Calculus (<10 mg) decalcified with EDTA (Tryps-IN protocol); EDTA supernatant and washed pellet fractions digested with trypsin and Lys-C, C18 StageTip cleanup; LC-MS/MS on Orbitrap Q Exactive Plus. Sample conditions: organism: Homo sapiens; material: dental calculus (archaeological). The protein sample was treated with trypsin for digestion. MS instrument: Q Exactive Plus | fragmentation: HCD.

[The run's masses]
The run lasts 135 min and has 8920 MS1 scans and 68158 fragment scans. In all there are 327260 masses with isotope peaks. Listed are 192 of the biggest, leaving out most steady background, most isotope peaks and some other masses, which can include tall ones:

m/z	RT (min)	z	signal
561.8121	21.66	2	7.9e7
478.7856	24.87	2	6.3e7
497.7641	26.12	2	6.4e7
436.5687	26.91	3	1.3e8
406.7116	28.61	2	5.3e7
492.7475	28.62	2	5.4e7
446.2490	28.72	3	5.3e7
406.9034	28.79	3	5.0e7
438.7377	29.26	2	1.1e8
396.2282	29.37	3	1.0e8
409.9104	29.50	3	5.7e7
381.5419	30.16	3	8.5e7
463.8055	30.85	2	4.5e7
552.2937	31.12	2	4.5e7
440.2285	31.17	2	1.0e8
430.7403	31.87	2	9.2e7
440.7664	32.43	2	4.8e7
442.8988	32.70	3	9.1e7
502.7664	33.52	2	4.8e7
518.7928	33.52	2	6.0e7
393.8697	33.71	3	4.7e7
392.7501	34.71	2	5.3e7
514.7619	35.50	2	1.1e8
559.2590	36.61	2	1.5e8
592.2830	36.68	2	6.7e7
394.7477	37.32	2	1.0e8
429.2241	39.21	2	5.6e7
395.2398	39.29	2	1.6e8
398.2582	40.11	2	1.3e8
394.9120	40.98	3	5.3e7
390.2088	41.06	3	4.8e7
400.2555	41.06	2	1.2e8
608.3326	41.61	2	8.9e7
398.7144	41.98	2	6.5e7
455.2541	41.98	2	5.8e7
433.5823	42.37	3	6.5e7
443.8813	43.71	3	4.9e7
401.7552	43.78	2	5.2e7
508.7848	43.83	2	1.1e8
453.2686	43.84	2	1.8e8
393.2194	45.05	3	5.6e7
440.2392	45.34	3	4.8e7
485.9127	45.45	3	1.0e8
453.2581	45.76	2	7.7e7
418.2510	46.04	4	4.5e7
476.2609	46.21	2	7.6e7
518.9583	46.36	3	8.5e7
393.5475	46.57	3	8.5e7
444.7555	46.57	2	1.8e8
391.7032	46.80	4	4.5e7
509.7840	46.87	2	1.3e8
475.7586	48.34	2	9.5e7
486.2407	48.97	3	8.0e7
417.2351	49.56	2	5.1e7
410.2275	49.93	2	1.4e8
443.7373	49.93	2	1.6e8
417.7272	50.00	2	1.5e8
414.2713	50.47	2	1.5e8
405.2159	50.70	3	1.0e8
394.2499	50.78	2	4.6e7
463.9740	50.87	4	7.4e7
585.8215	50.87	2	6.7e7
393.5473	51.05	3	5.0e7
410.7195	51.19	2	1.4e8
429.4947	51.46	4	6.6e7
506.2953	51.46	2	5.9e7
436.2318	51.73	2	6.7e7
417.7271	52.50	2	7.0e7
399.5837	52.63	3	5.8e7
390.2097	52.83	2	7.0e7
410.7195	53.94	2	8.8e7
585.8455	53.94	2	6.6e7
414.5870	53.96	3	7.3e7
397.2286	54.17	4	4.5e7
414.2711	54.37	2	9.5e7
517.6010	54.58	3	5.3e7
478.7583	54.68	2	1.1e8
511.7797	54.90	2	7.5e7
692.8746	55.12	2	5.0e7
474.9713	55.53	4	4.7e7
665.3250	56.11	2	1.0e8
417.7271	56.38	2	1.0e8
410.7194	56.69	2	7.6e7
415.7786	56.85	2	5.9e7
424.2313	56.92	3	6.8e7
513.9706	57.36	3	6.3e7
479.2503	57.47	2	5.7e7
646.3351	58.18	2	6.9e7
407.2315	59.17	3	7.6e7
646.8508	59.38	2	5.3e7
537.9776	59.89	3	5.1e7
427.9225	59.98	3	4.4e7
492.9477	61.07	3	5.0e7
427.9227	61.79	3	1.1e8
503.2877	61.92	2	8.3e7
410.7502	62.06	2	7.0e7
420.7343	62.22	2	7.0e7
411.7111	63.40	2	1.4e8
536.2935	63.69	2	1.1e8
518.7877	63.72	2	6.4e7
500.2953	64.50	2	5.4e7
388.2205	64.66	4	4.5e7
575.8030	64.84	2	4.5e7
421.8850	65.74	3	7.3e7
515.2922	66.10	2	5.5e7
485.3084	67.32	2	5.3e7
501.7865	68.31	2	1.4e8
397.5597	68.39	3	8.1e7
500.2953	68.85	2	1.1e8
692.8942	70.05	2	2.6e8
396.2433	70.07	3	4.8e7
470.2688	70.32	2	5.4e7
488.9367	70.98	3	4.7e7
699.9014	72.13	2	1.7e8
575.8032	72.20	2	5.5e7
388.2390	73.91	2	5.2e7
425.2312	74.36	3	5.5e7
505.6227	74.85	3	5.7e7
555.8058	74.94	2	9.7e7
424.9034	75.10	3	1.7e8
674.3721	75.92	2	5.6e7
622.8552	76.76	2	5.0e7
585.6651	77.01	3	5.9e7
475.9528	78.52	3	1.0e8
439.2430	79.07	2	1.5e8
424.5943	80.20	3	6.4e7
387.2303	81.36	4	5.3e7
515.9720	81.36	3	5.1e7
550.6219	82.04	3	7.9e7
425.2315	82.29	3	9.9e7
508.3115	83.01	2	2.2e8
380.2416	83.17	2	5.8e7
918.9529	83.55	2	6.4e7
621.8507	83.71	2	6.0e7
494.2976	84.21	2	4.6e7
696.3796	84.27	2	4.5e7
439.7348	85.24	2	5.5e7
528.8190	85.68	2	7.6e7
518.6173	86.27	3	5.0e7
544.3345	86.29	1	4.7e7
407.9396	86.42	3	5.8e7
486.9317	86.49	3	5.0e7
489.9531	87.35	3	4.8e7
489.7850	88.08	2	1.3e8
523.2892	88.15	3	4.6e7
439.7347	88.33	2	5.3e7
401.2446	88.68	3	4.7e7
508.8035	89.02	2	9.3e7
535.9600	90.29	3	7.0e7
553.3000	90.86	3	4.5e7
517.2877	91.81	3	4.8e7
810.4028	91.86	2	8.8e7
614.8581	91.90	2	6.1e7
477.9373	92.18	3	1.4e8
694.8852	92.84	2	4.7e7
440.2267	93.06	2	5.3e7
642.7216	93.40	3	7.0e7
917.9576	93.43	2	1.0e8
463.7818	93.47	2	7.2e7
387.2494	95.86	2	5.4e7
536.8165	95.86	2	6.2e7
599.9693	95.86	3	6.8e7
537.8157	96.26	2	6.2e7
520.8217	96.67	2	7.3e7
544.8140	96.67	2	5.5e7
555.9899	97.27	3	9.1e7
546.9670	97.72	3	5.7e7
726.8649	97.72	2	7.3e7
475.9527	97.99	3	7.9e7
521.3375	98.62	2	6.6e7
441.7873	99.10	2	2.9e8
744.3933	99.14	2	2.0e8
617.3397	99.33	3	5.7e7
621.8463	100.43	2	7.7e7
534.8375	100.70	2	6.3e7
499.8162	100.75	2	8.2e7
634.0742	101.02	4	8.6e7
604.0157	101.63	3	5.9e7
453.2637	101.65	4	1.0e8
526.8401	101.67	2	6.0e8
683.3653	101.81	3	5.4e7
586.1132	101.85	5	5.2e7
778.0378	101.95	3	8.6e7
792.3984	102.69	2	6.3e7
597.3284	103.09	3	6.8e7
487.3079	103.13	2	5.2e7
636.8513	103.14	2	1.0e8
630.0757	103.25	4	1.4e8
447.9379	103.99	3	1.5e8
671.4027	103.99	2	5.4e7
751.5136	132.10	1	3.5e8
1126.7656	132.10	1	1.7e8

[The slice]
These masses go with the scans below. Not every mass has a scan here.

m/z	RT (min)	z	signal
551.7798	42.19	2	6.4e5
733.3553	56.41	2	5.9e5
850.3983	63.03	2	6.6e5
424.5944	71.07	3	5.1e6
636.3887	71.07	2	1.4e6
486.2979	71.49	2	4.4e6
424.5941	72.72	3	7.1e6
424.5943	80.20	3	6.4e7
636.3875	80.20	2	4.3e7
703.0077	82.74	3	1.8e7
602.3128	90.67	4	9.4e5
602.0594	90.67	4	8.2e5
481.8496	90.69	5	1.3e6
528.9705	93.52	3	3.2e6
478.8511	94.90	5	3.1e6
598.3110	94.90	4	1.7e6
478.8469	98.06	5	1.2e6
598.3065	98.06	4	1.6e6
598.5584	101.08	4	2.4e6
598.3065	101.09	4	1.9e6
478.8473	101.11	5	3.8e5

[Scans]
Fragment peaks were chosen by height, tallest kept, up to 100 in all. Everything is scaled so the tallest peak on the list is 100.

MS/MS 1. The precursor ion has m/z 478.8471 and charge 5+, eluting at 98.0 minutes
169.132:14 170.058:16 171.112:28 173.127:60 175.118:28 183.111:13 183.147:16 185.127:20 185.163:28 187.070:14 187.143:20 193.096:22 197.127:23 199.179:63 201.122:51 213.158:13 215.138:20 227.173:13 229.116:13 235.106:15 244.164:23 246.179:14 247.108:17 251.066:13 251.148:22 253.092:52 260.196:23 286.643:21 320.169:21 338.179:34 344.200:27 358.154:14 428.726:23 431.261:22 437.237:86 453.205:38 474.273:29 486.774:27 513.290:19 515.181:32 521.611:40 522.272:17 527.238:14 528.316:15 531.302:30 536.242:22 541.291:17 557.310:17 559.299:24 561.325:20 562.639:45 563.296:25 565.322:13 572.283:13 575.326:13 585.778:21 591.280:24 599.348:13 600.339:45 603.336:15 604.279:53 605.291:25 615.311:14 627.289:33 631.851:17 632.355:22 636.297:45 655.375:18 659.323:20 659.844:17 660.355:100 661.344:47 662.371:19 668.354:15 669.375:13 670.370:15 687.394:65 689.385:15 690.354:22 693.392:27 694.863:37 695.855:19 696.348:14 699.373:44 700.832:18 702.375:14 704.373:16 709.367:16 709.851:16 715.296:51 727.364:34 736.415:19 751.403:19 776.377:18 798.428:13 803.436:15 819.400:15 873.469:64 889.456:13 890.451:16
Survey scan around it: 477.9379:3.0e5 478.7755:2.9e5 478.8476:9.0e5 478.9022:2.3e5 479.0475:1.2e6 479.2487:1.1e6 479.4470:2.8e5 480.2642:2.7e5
Identified fragments: 246.179 y2 +VK, 474.273 y4 +PM, 687.394 y6 +GR, 344.200 y6²⁺, 873.469 y7 +W, 437.237 y7²⁺, 486.774 y8²⁺ +V, 521.611 y13³⁺, 559.299 y14³⁺ +I, 201.122 b2 +SL, 338.179 b3 +H, 453.205 b4 +N(+0.98), 715.296 b6 +FD, 358.154 b6²⁺, 585.778 b10²⁺, 636.297 b11²⁺ +T, 670.370 y6-NH3, 428.726 y7-NH3²⁺, 183.111 b2-H2O, 320.169 b3-H2O, 627.289 b11-H2O²⁺, 700.832 b12-H2O²⁺, 173.127 a2, 515.181 int(HN(+0.98)FD)
Likeliest peptide: SLHN(+0.98)FDIGRETFVWGRPMVK, probability 0.98

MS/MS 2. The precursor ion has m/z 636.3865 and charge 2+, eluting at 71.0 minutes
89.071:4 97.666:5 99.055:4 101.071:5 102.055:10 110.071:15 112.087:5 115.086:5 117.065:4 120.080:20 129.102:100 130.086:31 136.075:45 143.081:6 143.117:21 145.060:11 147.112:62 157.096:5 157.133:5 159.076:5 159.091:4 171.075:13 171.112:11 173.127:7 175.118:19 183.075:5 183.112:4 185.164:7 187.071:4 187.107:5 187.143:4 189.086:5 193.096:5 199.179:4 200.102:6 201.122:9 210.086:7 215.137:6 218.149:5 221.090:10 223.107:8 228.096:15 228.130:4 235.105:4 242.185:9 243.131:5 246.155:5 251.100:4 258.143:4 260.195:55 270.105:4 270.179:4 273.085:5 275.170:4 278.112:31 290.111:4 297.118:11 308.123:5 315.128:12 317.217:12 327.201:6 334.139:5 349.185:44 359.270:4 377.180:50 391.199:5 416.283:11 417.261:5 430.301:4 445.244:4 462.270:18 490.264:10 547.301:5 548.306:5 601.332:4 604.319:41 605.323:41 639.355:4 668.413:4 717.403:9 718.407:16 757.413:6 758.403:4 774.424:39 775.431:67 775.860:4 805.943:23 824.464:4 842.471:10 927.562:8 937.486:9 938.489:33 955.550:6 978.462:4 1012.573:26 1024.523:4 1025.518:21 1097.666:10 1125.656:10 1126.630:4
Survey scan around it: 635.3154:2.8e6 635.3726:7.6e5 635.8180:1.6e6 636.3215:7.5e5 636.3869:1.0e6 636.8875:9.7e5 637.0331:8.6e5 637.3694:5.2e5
Identified fragments: 147.112 y1 +K, 260.195 y2 +L, 317.217 y3 +G, 430.301 y4 +L, 171.112 b2 +AV, 842.471 b8, 955.550 b9 +L, 1012.573 b10 +G, 1125.656 b11 +L, 129.102 y1-H2O, 130.086 y1-NH3, 242.185 y2-H2O, 824.464 b8-H2O, 143.117 a2, 927.562 a9, 1097.666 a11, 258.143 int(SLG), 102.055 immonium E, 112.087 immonium R-NH3
Likeliest peptide: AVRELVSSLGLK, probability 0.99
Probably mixed in: GSTSYGIGMGLAR (2+), giving 145.060 b2, 175.118 y1, 246.155 y2, 547.301 y5, 604.319 y6, 717.403 y7, 774.424 y8, 937.486 y9, 1024.523 y10

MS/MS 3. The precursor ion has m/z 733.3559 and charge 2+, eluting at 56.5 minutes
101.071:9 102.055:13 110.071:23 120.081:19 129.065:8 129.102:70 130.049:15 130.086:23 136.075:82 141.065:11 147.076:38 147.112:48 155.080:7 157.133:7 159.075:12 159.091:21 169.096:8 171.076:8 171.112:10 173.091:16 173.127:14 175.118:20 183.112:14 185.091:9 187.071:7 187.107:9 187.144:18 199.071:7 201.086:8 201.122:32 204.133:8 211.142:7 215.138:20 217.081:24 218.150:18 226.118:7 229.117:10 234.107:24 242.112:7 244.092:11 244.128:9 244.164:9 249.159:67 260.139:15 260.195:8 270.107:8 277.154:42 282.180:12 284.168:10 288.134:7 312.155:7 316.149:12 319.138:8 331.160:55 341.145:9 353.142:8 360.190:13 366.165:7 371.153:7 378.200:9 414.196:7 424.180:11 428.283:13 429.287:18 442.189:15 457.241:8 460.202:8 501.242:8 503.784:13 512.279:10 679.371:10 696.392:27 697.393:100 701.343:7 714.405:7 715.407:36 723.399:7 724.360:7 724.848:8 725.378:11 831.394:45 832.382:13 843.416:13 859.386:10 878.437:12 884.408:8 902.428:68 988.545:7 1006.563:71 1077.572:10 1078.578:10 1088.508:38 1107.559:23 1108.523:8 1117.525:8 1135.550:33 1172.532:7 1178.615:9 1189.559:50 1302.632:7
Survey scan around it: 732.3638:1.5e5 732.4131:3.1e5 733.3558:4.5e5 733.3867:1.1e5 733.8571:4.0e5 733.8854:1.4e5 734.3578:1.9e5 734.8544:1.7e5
Identified fragments: 147.076 y1 +Q, 234.107 y2 +S, 331.160 y3 +P, 460.202 y4 +E, 831.394 y7 +SRQ, 902.428 y8 +A, 1088.508 y9 +W, 1189.559 y10 +T, 1302.632 y11 +L, 277.154 b2 +YL, 378.200 b3 +T, 1135.550 b9, 129.065 y1-H2O, 130.049 y1-NH3, 217.081 y2-NH3, 442.189 y4-H2O, 1172.532 y10-NH3, 360.190 b3-H2O, 249.159 a2, 1107.559 a9, 501.242 int(SRQE), 101.071 immonium Q, 102.055 immonium E, 136.075 immonium Y, 159.091 immonium W
Likeliest peptide: YLTWASRQEPSQ, probability 0.99

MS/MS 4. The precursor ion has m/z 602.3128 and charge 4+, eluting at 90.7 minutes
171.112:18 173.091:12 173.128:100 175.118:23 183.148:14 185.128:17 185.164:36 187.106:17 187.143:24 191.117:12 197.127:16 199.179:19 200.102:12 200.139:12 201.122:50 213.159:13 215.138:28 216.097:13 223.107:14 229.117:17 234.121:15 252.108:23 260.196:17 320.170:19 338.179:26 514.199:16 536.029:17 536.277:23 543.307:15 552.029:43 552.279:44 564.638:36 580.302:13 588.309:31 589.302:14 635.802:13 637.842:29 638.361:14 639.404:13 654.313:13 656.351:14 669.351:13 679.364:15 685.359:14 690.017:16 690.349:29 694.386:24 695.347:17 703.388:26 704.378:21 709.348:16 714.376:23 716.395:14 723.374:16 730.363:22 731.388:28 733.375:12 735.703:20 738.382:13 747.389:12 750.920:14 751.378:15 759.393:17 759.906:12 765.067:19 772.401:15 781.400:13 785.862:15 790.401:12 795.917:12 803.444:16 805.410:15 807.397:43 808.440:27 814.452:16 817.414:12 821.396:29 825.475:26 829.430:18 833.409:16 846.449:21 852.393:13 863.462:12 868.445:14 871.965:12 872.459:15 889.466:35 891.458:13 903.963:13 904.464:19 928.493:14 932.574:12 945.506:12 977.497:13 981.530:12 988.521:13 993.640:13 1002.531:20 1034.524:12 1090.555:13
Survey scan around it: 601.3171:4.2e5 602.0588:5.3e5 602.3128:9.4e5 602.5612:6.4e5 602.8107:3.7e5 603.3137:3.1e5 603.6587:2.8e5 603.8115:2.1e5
Identified fragments: 703.388 y6, 889.466 y7 +W, 988.521 y8 +V, 846.449 y14²⁺, 564.638 y14³⁺, 903.963 y15²⁺ +D, 977.497 y16²⁺ +F, 1034.524 y17²⁺ +N, 690.017 y17³⁺, 735.703 y18³⁺ +H, 552.029 y18⁴⁺, 580.302 y19⁴⁺ +L, 201.122 b2 +SL, 338.179 b3 +H, 635.802 b11²⁺, 709.348 b12²⁺ +F, 781.400 y13-NH3²⁺, 814.452 y14-CH4SO²⁺, 871.965 y15-CH4SO²⁺, 320.170 b3-H2O, 173.128 a2, 514.199 int(HNFD), 552.279 y18⁴⁺ isotope, 690.349 y17³⁺ isotope, 872.459 y15-CH4SO²⁺ isotope, 904.464 y15²⁺ isotope
Likeliest peptide: SLHNFDIGRETFVWGRPM(+15.99)VK selected as M+1, probability 0.75; or SLHNFDIGRETFVWGRP(+15.99)MVK selected as M+1, probability 0.05
Too few site-determining ions to place the modification firmly.

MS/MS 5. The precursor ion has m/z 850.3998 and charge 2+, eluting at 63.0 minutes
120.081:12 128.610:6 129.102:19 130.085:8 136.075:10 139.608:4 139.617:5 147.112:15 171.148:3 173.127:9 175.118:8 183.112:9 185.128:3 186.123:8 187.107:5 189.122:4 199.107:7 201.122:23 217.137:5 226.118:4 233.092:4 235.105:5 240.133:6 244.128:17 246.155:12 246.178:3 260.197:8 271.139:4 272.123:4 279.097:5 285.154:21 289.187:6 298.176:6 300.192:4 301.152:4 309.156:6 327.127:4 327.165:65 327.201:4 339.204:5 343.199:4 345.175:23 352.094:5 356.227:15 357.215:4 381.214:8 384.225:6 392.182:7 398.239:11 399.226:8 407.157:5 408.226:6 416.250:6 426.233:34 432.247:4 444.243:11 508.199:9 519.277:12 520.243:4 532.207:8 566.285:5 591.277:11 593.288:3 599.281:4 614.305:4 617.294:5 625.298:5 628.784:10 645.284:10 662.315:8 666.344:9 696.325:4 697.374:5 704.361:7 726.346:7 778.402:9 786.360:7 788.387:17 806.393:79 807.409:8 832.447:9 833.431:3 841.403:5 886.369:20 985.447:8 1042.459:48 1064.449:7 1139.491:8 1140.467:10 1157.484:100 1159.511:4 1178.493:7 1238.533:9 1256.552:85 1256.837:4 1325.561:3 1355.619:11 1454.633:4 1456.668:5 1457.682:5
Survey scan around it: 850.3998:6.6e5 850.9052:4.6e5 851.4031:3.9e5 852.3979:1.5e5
Identified fragments: 175.118 y1 +R, 246.155 y2 +A, 625.298 y5 +SYE, 886.369 y7 +C(+57.02)T, 1042.459 y9 +GV, 1157.484 y10 +D, 1256.552 y11 +V, 628.784 y11²⁺, 1355.619 y12 +V, 1456.668 y13 +T, 244.128 b3 +SGV, 345.175 b4 +T, 444.243 b5 +V, 1454.633 b14, 1140.467 y10-NH3, 1238.533 y11-H2O, 226.118 b3-H2O, 327.165 b4-H2O, 426.233 b5-H2O, 416.250 a5, 173.127 int(VT-CO), 183.112 int(VT-H2O), 201.122 int(VT), 272.123 int(VDG), 300.192 int(VTV), 136.075 immonium Y, 1457.682 y13 isotope
Likeliest peptide: SGVTVVDGVC(+57.02)TSYEAR, probability 0.99

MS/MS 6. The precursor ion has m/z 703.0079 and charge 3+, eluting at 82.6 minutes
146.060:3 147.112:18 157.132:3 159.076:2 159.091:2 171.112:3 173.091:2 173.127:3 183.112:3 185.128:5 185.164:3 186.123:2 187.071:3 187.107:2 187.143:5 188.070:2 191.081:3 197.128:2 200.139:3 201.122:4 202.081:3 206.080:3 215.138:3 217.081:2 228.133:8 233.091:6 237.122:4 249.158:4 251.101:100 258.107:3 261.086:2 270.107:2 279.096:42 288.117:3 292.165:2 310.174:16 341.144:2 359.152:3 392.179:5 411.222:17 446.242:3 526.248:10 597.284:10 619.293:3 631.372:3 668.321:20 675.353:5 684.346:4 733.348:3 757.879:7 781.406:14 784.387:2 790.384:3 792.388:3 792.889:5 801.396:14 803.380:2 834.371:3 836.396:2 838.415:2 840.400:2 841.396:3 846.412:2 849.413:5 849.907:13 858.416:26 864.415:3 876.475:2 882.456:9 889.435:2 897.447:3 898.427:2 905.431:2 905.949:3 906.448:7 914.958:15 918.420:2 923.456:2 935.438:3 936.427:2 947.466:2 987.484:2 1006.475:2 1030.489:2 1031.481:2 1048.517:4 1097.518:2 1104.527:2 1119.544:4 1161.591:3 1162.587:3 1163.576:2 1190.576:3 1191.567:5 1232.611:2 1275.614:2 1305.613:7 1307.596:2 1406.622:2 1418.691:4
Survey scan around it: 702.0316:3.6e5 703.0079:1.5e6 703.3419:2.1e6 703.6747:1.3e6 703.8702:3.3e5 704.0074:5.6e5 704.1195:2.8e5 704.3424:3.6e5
Identified fragments: -
Likeliest peptide: unidentified

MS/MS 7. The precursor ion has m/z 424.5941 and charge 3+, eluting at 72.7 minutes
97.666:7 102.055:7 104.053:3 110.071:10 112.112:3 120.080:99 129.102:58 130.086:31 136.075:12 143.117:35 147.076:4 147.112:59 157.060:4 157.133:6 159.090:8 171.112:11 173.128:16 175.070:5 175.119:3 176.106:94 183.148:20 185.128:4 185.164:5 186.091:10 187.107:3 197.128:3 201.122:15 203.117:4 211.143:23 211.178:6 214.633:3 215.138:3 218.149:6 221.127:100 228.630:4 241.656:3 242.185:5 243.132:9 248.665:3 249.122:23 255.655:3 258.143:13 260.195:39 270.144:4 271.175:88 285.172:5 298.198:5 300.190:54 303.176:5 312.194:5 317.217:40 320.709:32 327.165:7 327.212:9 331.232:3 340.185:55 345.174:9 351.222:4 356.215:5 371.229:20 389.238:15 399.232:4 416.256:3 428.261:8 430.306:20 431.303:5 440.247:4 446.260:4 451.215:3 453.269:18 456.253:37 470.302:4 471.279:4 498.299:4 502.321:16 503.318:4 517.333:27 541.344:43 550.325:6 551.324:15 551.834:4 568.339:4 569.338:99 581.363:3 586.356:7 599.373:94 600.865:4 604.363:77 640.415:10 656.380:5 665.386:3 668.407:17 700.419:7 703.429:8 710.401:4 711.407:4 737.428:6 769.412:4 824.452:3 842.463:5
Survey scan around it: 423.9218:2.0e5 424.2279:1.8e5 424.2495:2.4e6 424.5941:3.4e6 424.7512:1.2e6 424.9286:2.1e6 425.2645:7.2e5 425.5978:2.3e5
The same neutral mass as scan 2, at another charge, but 2 min later. Shared peaks include that scan's b2, b8, y1, y2, y3 and y4.
Identified fragments: 147.112 y1 +K, 260.195 y2 +L, 317.217 y3 +G, 430.306 y4 +L, 517.333 y5 +S, 604.363 y6 +S, 703.429 y7 +V, 551.324 y10²⁺ +REL, 600.865 y11²⁺ +V, 171.112 b2 +AV, 327.212 b3 +R, 456.253 b4 +E, 228.630 b4²⁺, 569.338 b5 +L, 285.172 b5²⁺, 668.407 b6 +V, 842.463 b8 +SS, 129.102 y1-H2O, 130.086 y1-NH3, 242.185 y2-H2O, 300.190 y3-NH3, 586.356 y6-H2O, 737.428 b7-H2O, 824.452 b8-H2O, 143.117 a2, 428.261 a4, 541.344 a5, 640.415 a6, 258.143 int(SLG), 345.174 int(SSLG), 371.229 int(SLGL), 399.232 int(REL), 498.299 int(VREL), 102.055 immonium E
Likeliest peptide: AVRELVSSLGLK, probability 0.99

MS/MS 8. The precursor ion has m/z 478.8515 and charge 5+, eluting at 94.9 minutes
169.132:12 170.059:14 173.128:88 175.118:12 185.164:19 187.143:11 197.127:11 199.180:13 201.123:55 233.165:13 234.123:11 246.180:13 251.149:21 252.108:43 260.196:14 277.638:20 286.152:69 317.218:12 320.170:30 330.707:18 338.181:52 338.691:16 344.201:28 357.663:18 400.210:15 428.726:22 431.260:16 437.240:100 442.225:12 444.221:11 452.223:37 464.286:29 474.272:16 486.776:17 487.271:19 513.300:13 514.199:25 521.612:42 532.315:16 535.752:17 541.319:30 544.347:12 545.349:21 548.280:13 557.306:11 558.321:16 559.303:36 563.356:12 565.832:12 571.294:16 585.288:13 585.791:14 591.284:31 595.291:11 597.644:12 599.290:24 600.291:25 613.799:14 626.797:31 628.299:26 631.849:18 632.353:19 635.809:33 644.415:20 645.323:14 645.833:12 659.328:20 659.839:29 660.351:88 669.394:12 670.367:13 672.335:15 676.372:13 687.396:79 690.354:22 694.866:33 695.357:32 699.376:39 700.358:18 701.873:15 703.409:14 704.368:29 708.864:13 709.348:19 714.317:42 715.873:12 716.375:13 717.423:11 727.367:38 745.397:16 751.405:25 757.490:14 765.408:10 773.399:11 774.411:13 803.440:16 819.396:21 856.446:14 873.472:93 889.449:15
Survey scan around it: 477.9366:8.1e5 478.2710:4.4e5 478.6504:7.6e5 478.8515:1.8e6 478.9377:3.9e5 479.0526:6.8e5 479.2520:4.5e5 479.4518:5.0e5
Identified fragments: 246.180 y2 +VK, 474.272 y4 +PM, 687.396 y6 +GR, 344.201 y6²⁺, 873.472 y7 +W, 437.240 y7²⁺, 486.776 y8²⁺ +V, 521.612 y13³⁺, 559.303 y14³⁺ +I, 597.644 y15³⁺ +D, 201.123 b2 +SL, 338.181 b3 +H, 452.223 b4 +N, 599.290 b5 +F, 714.317 b6 +D, 357.663 b6²⁺, 585.288 b10²⁺, 635.809 b11²⁺ +T, 709.348 b12²⁺ +F, 670.367 y6-NH3, 856.446 y7-NH3, 428.726 y7-NH3²⁺, 773.399 y13-NH3²⁺, 320.170 b3-H2O, 173.128 a2, 571.294 a5, 400.210 int(WGR), 444.221 int(GRET), 514.199 int(HNFD), 585.791 b10²⁺ isotope, 600.291 b5 isotope
Likeliest peptide: SLHNFDIGRETFVWGRPMVK selected as M+1, probability 0.99

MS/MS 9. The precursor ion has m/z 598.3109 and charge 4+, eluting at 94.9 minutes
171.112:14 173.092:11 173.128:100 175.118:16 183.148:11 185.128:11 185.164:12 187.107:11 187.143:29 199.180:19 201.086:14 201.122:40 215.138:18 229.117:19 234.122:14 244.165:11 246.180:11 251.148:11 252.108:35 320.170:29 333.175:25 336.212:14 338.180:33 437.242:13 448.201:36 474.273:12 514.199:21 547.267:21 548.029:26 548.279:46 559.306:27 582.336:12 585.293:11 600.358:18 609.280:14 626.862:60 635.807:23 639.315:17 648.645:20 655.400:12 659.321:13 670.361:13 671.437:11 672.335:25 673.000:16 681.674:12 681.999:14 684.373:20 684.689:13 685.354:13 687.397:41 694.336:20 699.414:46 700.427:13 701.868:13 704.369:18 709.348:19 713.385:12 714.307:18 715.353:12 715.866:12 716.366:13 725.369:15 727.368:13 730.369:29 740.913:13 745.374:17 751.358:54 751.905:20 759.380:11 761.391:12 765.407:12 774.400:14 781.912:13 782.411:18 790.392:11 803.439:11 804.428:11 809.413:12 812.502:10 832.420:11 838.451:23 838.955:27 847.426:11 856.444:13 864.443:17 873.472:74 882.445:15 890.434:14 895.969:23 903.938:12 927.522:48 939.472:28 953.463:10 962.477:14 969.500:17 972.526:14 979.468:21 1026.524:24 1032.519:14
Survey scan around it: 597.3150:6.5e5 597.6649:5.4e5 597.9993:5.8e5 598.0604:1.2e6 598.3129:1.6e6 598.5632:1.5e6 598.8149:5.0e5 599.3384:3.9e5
Identified fragments: 246.180 y2 +VK, 474.273 y4 +PM, 687.397 y6 +GR, 873.472 y7 +W, 437.242 y7²⁺, 972.526 y8 +V, 781.912 y13²⁺, 838.451 y14²⁺ +I, 559.306 y14³⁺, 895.969 y15²⁺ +D, 969.500 y16²⁺ +F, 1026.524 y17²⁺ +N, 684.689 y17³⁺, 730.369 y18³⁺ +H, 548.029 y18⁴⁺, 201.122 b2 +SL, 338.180 b3 +H, 714.307 b6 +NFD, 585.293 b10²⁺, 635.807 b11²⁺ +T, 709.348 b12²⁺ +F, 639.315 b16³⁺, 715.353 b18³⁺ +PM, 670.361 y6-NH3, 856.444 y7-NH3, 320.170 b3-H2O, 173.128 a2, 514.199 int(HNFD), 548.279 y18⁴⁺ isotope, 782.411 y13²⁺ isotope, 838.955 y14²⁺ isotope
Likeliest peptide: SLHNFDIGRETFVWGRPMVK selected as M+1, probability 0.99

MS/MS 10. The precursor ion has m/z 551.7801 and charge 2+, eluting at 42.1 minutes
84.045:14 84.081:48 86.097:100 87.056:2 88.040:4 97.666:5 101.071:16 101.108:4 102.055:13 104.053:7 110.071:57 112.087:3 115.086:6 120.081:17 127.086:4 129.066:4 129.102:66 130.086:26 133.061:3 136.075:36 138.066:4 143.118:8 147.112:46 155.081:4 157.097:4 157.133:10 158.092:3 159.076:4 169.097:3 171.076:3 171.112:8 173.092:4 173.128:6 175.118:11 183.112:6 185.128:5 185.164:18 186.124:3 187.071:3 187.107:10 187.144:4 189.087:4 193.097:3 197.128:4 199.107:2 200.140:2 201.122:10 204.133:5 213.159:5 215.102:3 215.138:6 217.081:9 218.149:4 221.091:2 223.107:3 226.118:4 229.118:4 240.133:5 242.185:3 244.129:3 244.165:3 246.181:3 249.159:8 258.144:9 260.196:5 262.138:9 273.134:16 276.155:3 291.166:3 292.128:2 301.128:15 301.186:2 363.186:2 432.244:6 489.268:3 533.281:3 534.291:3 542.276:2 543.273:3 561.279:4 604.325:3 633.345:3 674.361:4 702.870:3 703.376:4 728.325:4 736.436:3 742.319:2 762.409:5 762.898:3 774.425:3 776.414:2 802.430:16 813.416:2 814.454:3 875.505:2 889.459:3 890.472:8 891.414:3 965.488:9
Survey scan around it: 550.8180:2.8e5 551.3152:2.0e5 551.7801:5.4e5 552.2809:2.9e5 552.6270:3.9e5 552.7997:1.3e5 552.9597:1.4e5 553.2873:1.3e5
Identified fragments: 147.112 y1 +K, 262.138 y2 +N(+0.98), 432.244 y4 +GL, 561.279 y5 +Q(+0.98), 674.361 y6 +L, 802.430 y8 +GA, 965.488 y9 +Y, 301.128 b2 +HY, 542.276 b5 +GAL, 728.325 b7 +Q(+0.98)G, 129.102 y1-H2O, 130.086 y1-NH3, 244.129 y2-H2O, 273.134 a2, 543.273 parent-NH3²⁺, 101.071 int(GA-CO), 129.066 int(GA), 143.118 int(GL-CO), 157.133 int(AL-CO), 159.076 int(Q(+0.98)G-CO), 171.112 int(GL), 185.128 int(AL), 187.071 int(Q(+0.98)G), 193.097 int(YG-CO), 201.122 int(LN(+0.98)-CO), 221.091 int(YG), 229.118 int(LN(+0.98)), 292.128 int(YGA), 84.081 immonium K-NH3, 86.097 immonium L/I, 101.108 immonium K, 110.071 immonium H, 136.075 immonium Y
Likeliest peptide: HYGALQ(+0.98)GLN(+0.98)K, probability 0.99

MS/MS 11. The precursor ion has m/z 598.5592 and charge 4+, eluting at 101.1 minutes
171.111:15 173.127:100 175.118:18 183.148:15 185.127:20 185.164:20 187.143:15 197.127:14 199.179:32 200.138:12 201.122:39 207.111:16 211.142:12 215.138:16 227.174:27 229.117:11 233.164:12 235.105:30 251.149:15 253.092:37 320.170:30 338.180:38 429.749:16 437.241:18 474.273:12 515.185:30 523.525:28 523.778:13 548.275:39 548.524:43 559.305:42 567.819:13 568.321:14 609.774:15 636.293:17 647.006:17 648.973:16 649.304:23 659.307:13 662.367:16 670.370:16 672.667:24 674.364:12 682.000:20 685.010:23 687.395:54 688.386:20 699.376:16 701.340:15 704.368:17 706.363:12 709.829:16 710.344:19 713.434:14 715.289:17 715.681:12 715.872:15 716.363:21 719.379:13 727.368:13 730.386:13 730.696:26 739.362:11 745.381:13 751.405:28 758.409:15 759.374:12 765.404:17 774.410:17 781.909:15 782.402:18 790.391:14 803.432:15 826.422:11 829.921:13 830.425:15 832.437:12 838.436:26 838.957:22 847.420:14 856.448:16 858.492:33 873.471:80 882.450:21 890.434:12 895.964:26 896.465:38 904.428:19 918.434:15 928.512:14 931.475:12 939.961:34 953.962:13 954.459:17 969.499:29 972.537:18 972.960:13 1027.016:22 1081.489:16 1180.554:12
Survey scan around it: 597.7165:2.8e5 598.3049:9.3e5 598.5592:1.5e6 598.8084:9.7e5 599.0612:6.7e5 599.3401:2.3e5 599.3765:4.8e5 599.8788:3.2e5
Identified fragments: 474.273 y4, 687.395 y6 +GR, 873.471 y7 +W, 437.241 y7²⁺, 972.537 y8 +V, 781.909 y13²⁺, 559.305 y14³⁺ +I, 895.964 y15²⁺ +D, 969.499 y16²⁺ +F, 1027.016 y17²⁺ +N(+0.98), 685.010 y17³⁺, 730.696 y18³⁺ +H, 548.275 y18⁴⁺, 201.122 b2 +SL, 338.180 b3 +H, 715.289 b6 +N(+0.98)FD, 636.293 b11²⁺, 709.829 b12²⁺ +F, 759.374 b13²⁺ +V, 715.681 b18³⁺, 670.370 y6-NH3, 856.448 y7-NH3, 320.170 b3-H2O, 173.127 a2, 515.185 int(HN(+0.98)FD), 548.524 y18⁴⁺ isotope, 896.465 y15²⁺ isotope
Likeliest peptide: SLHN(+0.98)FDIGRETFVWGRPMVK selected as M+1, probability 0.90

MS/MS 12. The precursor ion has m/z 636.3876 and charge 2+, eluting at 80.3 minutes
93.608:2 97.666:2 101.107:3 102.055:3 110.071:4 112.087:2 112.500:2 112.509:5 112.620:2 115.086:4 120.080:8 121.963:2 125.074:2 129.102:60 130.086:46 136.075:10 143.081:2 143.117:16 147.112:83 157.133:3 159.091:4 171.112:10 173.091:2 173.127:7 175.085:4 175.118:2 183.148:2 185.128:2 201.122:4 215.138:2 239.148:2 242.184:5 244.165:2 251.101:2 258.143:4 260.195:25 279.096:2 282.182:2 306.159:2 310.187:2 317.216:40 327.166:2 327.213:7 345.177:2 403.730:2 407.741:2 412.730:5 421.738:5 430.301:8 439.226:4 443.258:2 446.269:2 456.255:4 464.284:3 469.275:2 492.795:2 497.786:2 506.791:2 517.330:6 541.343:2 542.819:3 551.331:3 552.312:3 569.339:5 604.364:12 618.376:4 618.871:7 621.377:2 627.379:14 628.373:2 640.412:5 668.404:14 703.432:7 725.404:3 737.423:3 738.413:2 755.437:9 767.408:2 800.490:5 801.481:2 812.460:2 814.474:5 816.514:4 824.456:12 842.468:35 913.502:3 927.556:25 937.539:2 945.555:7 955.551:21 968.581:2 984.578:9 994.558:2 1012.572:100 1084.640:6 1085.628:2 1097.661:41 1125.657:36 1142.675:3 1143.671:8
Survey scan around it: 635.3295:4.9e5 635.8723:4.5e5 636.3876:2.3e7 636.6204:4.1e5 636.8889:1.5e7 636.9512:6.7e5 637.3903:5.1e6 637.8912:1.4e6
The same neutral mass as scan 7, at another charge, but 8 min later. The peaks in common include that scan's y1, y2, y3, y4, y5, y6, y7 and y10²⁺.
Identified fragments: 147.112 y1 +K, 260.195 y2 +L, 317.216 y3 +G, 430.301 y4 +L, 517.330 y5 +S, 604.364 y6 +S, 703.432 y7 +V, 816.514 y8 +L, 945.555 y9 +E, 551.331 y10²⁺ +R, 171.112 b2 +AV, 327.213 b3 +R, 456.255 b4 +E, 569.339 b5 +L, 668.404 b6 +V, 755.437 b7 +S, 842.468 b8 +S, 421.738 b8²⁺, 955.551 b9 +L, 1012.572 b10 +G, 506.791 b10²⁺, 1125.657 b11 +L, 129.102 y1-H2O, 130.086 y1-NH3, 242.184 y2-H2O, 1084.640 y10-NH3, 542.819 y10-NH3²⁺, 310.187 b3-NH3, 439.226 b4-NH3, 552.312 b5-NH3, 737.423 b7-H2O, 738.413 b7-NH3, 824.456 b8-H2O, 412.730 b8-H2O²⁺, 937.539 b9-H2O, 469.275 b9-H2O²⁺, 994.558 b10-H2O, 497.786 b10-H2O²⁺, 143.117 a2, 541.343 a5, 640.412 a6, 814.474 a8, 927.556 a9, 984.578 a10, 1097.661 a11, 627.379 parent-H2O²⁺, 173.127 int(SL-CO), 201.122 int(SL), 258.143 int(SLG), 345.177 int(SSLG), 101.107 immonium K, 102.055 immonium E, 112.087 immonium R-NH3
Likeliest peptide: AVRELVSSLGLK, probability 0.99

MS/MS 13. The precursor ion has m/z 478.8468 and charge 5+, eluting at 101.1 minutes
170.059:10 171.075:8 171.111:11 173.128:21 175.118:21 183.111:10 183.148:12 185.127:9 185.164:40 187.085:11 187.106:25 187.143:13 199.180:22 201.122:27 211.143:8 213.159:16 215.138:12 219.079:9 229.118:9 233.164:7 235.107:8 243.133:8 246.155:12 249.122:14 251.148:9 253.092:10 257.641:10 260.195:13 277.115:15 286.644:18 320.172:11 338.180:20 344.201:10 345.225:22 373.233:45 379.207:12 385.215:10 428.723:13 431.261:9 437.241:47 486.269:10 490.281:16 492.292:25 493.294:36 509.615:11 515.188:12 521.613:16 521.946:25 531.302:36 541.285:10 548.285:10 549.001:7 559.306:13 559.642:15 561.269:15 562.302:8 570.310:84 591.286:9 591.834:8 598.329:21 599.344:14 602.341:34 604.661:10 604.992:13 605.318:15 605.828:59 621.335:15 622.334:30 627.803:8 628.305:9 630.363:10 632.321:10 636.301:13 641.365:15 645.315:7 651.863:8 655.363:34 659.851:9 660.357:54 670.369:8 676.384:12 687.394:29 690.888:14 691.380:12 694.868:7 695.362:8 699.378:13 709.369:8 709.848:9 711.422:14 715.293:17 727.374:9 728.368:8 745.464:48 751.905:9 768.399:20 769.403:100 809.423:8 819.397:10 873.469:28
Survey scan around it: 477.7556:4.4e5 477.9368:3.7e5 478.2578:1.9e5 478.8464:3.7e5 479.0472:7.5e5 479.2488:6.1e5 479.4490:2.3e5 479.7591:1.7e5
The same precursor as scan 1, but 3 min later. The peaks in common include scan 1's b6, b11²⁺, y6, y6²⁺, y7, y7²⁺, y13³⁺ and y14³⁺.
Identified fragments: 630.363 y5, 687.394 y6 +G, 344.201 y6²⁺, 873.469 y7 +W, 437.241 y7²⁺, 521.613 y13³⁺, 559.306 y14³⁺ +I, 768.399 y19³⁺, 201.122 b2 +SL, 338.180 b3 +H, 715.293 b6 +N(+0.98)FD, 636.301 b11²⁺, 670.369 y6-NH3, 428.723 y7-NH3²⁺, 183.111 b2-H2O, 320.172 b3-H2O, 173.128 a2, 521.946 y13³⁺ isotope, 559.642 y14³⁺ isotope
Likeliest peptide: SLHN(+0.98)FDIGRETFVWGRPMVK, probability 0.90

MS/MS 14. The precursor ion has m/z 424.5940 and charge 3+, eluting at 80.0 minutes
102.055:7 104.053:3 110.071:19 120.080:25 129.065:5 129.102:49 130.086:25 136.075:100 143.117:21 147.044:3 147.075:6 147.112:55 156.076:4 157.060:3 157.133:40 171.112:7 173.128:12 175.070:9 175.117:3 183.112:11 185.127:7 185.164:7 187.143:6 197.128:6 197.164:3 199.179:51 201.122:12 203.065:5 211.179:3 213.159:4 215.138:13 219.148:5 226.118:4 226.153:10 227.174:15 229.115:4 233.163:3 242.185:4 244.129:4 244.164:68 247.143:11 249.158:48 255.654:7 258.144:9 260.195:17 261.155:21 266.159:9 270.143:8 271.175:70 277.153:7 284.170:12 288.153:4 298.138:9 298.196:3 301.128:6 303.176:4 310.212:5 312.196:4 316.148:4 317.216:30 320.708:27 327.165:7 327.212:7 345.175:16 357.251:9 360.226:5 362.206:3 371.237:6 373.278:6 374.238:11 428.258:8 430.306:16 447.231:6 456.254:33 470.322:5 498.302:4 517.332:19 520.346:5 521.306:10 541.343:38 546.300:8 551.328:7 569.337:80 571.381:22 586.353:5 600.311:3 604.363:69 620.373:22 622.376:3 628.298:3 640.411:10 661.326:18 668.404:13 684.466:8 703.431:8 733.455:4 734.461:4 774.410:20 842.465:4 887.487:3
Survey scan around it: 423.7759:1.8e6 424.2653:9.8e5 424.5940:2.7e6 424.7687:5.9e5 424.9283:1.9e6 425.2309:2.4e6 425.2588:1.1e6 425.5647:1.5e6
Same precursor as scan 7, but 7 min later. Recurring here: that scan's b8, y1, y2, y3, y5, y6, y7 and y10²⁺.
Identified fragments: 147.112 y1 +K, 260.195 y2 +L, 317.216 y3 +G, 517.332 y5 +SL, 604.363 y6 +S, 703.431 y7 +V, 551.328 y10²⁺ +REL, 171.112 b2 +AV, 327.212 b3 +R, 456.254 b4 +E, 569.337 b5 +L, 668.404 b6 +V, 842.465 b8 +SS, 129.102 y1-H2O, 130.086 y1-NH3, 242.185 y2-H2O, 586.353 y6-H2O, 143.117 a2, 428.258 a4, 541.343 a5, 640.411 a6, 258.144 int(SLG), 270.143 int(SSL-H2O), 288.153 int(SSL), 345.175 int(SSLG), 498.302 int(VREL), 102.055 immonium E
Likeliest peptide: AVRELVSSLGLK, probability 0.99

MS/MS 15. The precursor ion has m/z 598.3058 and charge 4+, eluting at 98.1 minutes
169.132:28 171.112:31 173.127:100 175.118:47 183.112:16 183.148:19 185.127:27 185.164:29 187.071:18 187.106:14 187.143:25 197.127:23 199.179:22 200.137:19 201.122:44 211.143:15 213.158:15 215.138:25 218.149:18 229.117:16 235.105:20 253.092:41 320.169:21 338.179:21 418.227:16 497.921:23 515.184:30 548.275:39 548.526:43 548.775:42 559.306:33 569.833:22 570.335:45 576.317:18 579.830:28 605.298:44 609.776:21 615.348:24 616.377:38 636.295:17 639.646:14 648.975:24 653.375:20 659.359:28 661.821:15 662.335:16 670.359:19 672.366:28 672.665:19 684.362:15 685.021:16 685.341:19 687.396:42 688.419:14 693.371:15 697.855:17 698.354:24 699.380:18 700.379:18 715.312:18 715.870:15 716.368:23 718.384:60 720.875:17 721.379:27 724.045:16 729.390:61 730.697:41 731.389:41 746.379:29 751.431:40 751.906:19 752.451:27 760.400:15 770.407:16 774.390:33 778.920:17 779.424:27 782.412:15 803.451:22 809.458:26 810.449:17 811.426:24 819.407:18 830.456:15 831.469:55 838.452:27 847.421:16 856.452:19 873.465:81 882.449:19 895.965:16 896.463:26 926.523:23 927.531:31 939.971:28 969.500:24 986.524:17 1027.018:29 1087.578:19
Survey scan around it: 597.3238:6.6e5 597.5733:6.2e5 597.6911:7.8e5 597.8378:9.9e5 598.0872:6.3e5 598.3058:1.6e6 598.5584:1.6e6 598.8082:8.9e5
The same neutral mass as scan 13, at another charge, but 3 min earlier. Recurring here: scan 13's b2, b3, b11²⁺, y6, y7 and y14³⁺.
Identified fragments: 687.396 y6, 873.465 y7 +W, 838.452 y14²⁺, 559.306 y14³⁺, 895.965 y15²⁺ +D, 969.500 y16²⁺ +F, 1027.018 y17²⁺ +N(+0.98), 685.021 y17³⁺, 730.697 y18³⁺ +H, 548.275 y18⁴⁺, 201.122 b2 +SL, 338.179 b3 +H, 715.312 b6 +N(+0.98)FD, 636.295 b11²⁺, 639.646 b16³⁺, 670.359 y6-NH3, 856.452 y7-NH3, 183.112 b2-H2O, 320.169 b3-H2O, 173.127 a2, 515.184 int(HN(+0.98)FD), 548.526 y18⁴⁺ isotope, 548.775 y18⁴⁺ 2nd isotope, 896.463 y15²⁺ isotope
Likeliest peptide: SLHN(+0.98)FDIGRETFVWGRPMVK, probability 0.80

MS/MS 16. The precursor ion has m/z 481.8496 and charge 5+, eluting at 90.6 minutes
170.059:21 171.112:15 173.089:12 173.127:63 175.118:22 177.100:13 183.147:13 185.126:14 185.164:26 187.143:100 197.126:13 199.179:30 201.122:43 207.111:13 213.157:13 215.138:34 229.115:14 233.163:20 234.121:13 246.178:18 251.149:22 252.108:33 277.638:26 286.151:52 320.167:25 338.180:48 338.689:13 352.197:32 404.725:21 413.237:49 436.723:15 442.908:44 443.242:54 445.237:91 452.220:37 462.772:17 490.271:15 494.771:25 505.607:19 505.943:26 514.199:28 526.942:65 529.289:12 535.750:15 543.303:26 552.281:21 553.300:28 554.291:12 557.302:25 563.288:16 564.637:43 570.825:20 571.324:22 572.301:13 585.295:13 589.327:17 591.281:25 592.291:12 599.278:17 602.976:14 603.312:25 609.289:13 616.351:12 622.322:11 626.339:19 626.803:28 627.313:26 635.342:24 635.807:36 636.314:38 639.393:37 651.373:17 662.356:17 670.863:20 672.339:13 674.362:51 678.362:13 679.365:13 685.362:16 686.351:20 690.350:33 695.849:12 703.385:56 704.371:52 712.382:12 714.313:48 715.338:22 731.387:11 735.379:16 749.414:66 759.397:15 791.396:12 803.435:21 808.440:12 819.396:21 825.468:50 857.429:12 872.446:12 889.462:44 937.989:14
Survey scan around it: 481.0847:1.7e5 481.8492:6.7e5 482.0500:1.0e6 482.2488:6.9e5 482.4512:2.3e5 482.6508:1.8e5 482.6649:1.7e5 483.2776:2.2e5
Relative to scan 1, the neutral mass is about 15.01 Da heavier. The peaks in common include that scan's b2, b3 and y2.
Identified fragments: 246.178 y2 +VK, 490.271 y4 +PM(+15.99), 703.385 y6 +GR, 352.197 y6²⁺, 889.462 y7 +W, 445.237 y7²⁺, 494.771 y8²⁺ +V, 526.942 y13³⁺, 564.637 y14³⁺ +I, 602.976 y15³⁺ +D, 201.122 b2 +SL, 338.180 b3 +H, 452.220 b4 +N, 714.313 b6 +FD, 585.295 b10²⁺, 635.807 b11²⁺ +T, 639.393 y6-CH4SO, 686.351 y6-NH3, 825.468 y7-CH4SO, 872.446 y7-NH3, 413.237 y7-CH4SO²⁺, 436.723 y7-NH3²⁺, 462.772 y8-CH4SO²⁺, 320.167 b3-H2O, 626.803 b11-H2O²⁺, 173.127 a2, 514.199 int(HNFD), 603.312 y15³⁺ isotope, 636.314 b11²⁺ isotope
Likeliest peptide: SLHNFDIGRETFVWGRPM(+15.99)VK, probability 0.99

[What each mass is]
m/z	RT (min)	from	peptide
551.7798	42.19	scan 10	HYGALQ(+0.98)GLN(+0.98)K
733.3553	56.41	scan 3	YLTWASRQEPSQ
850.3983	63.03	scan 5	SGVTVVDGVC(+57.02)TSYEAR
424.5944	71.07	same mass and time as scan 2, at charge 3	AVRELVSSLGLK
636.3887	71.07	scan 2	AVRELVSSLGLK
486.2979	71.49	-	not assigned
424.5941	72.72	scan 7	AVRELVSSLGLK
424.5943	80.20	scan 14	AVRELVSSLGLK
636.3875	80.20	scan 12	AVRELVSSLGLK
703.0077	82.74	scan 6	not assigned
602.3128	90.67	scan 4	SLHNFDIGRETFVWGRPM(+15.99)VK selected as M+1 (uncertain)
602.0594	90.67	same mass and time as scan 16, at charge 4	SLHNFDIGRETFVWGRPM(+15.99)VK
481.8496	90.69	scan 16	SLHNFDIGRETFVWGRPM(+15.99)VK
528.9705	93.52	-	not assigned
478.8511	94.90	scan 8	SLHNFDIGRETFVWGRPMVK selected as M+1
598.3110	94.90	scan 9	SLHNFDIGRETFVWGRPMVK selected as M+1
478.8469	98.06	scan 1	SLHN(+0.98)FDIGRETFVWGRPMVK
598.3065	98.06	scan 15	SLHN(+0.98)FDIGRETFVWGRPMVK (uncertain)
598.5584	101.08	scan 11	SLHN(+0.98)FDIGRETFVWGRPMVK selected as M+1
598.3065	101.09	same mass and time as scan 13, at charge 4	SLHN(+0.98)FDIGRETFVWGRPMVK
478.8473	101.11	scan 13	SLHN(+0.98)FDIGRETFVWGRPMVK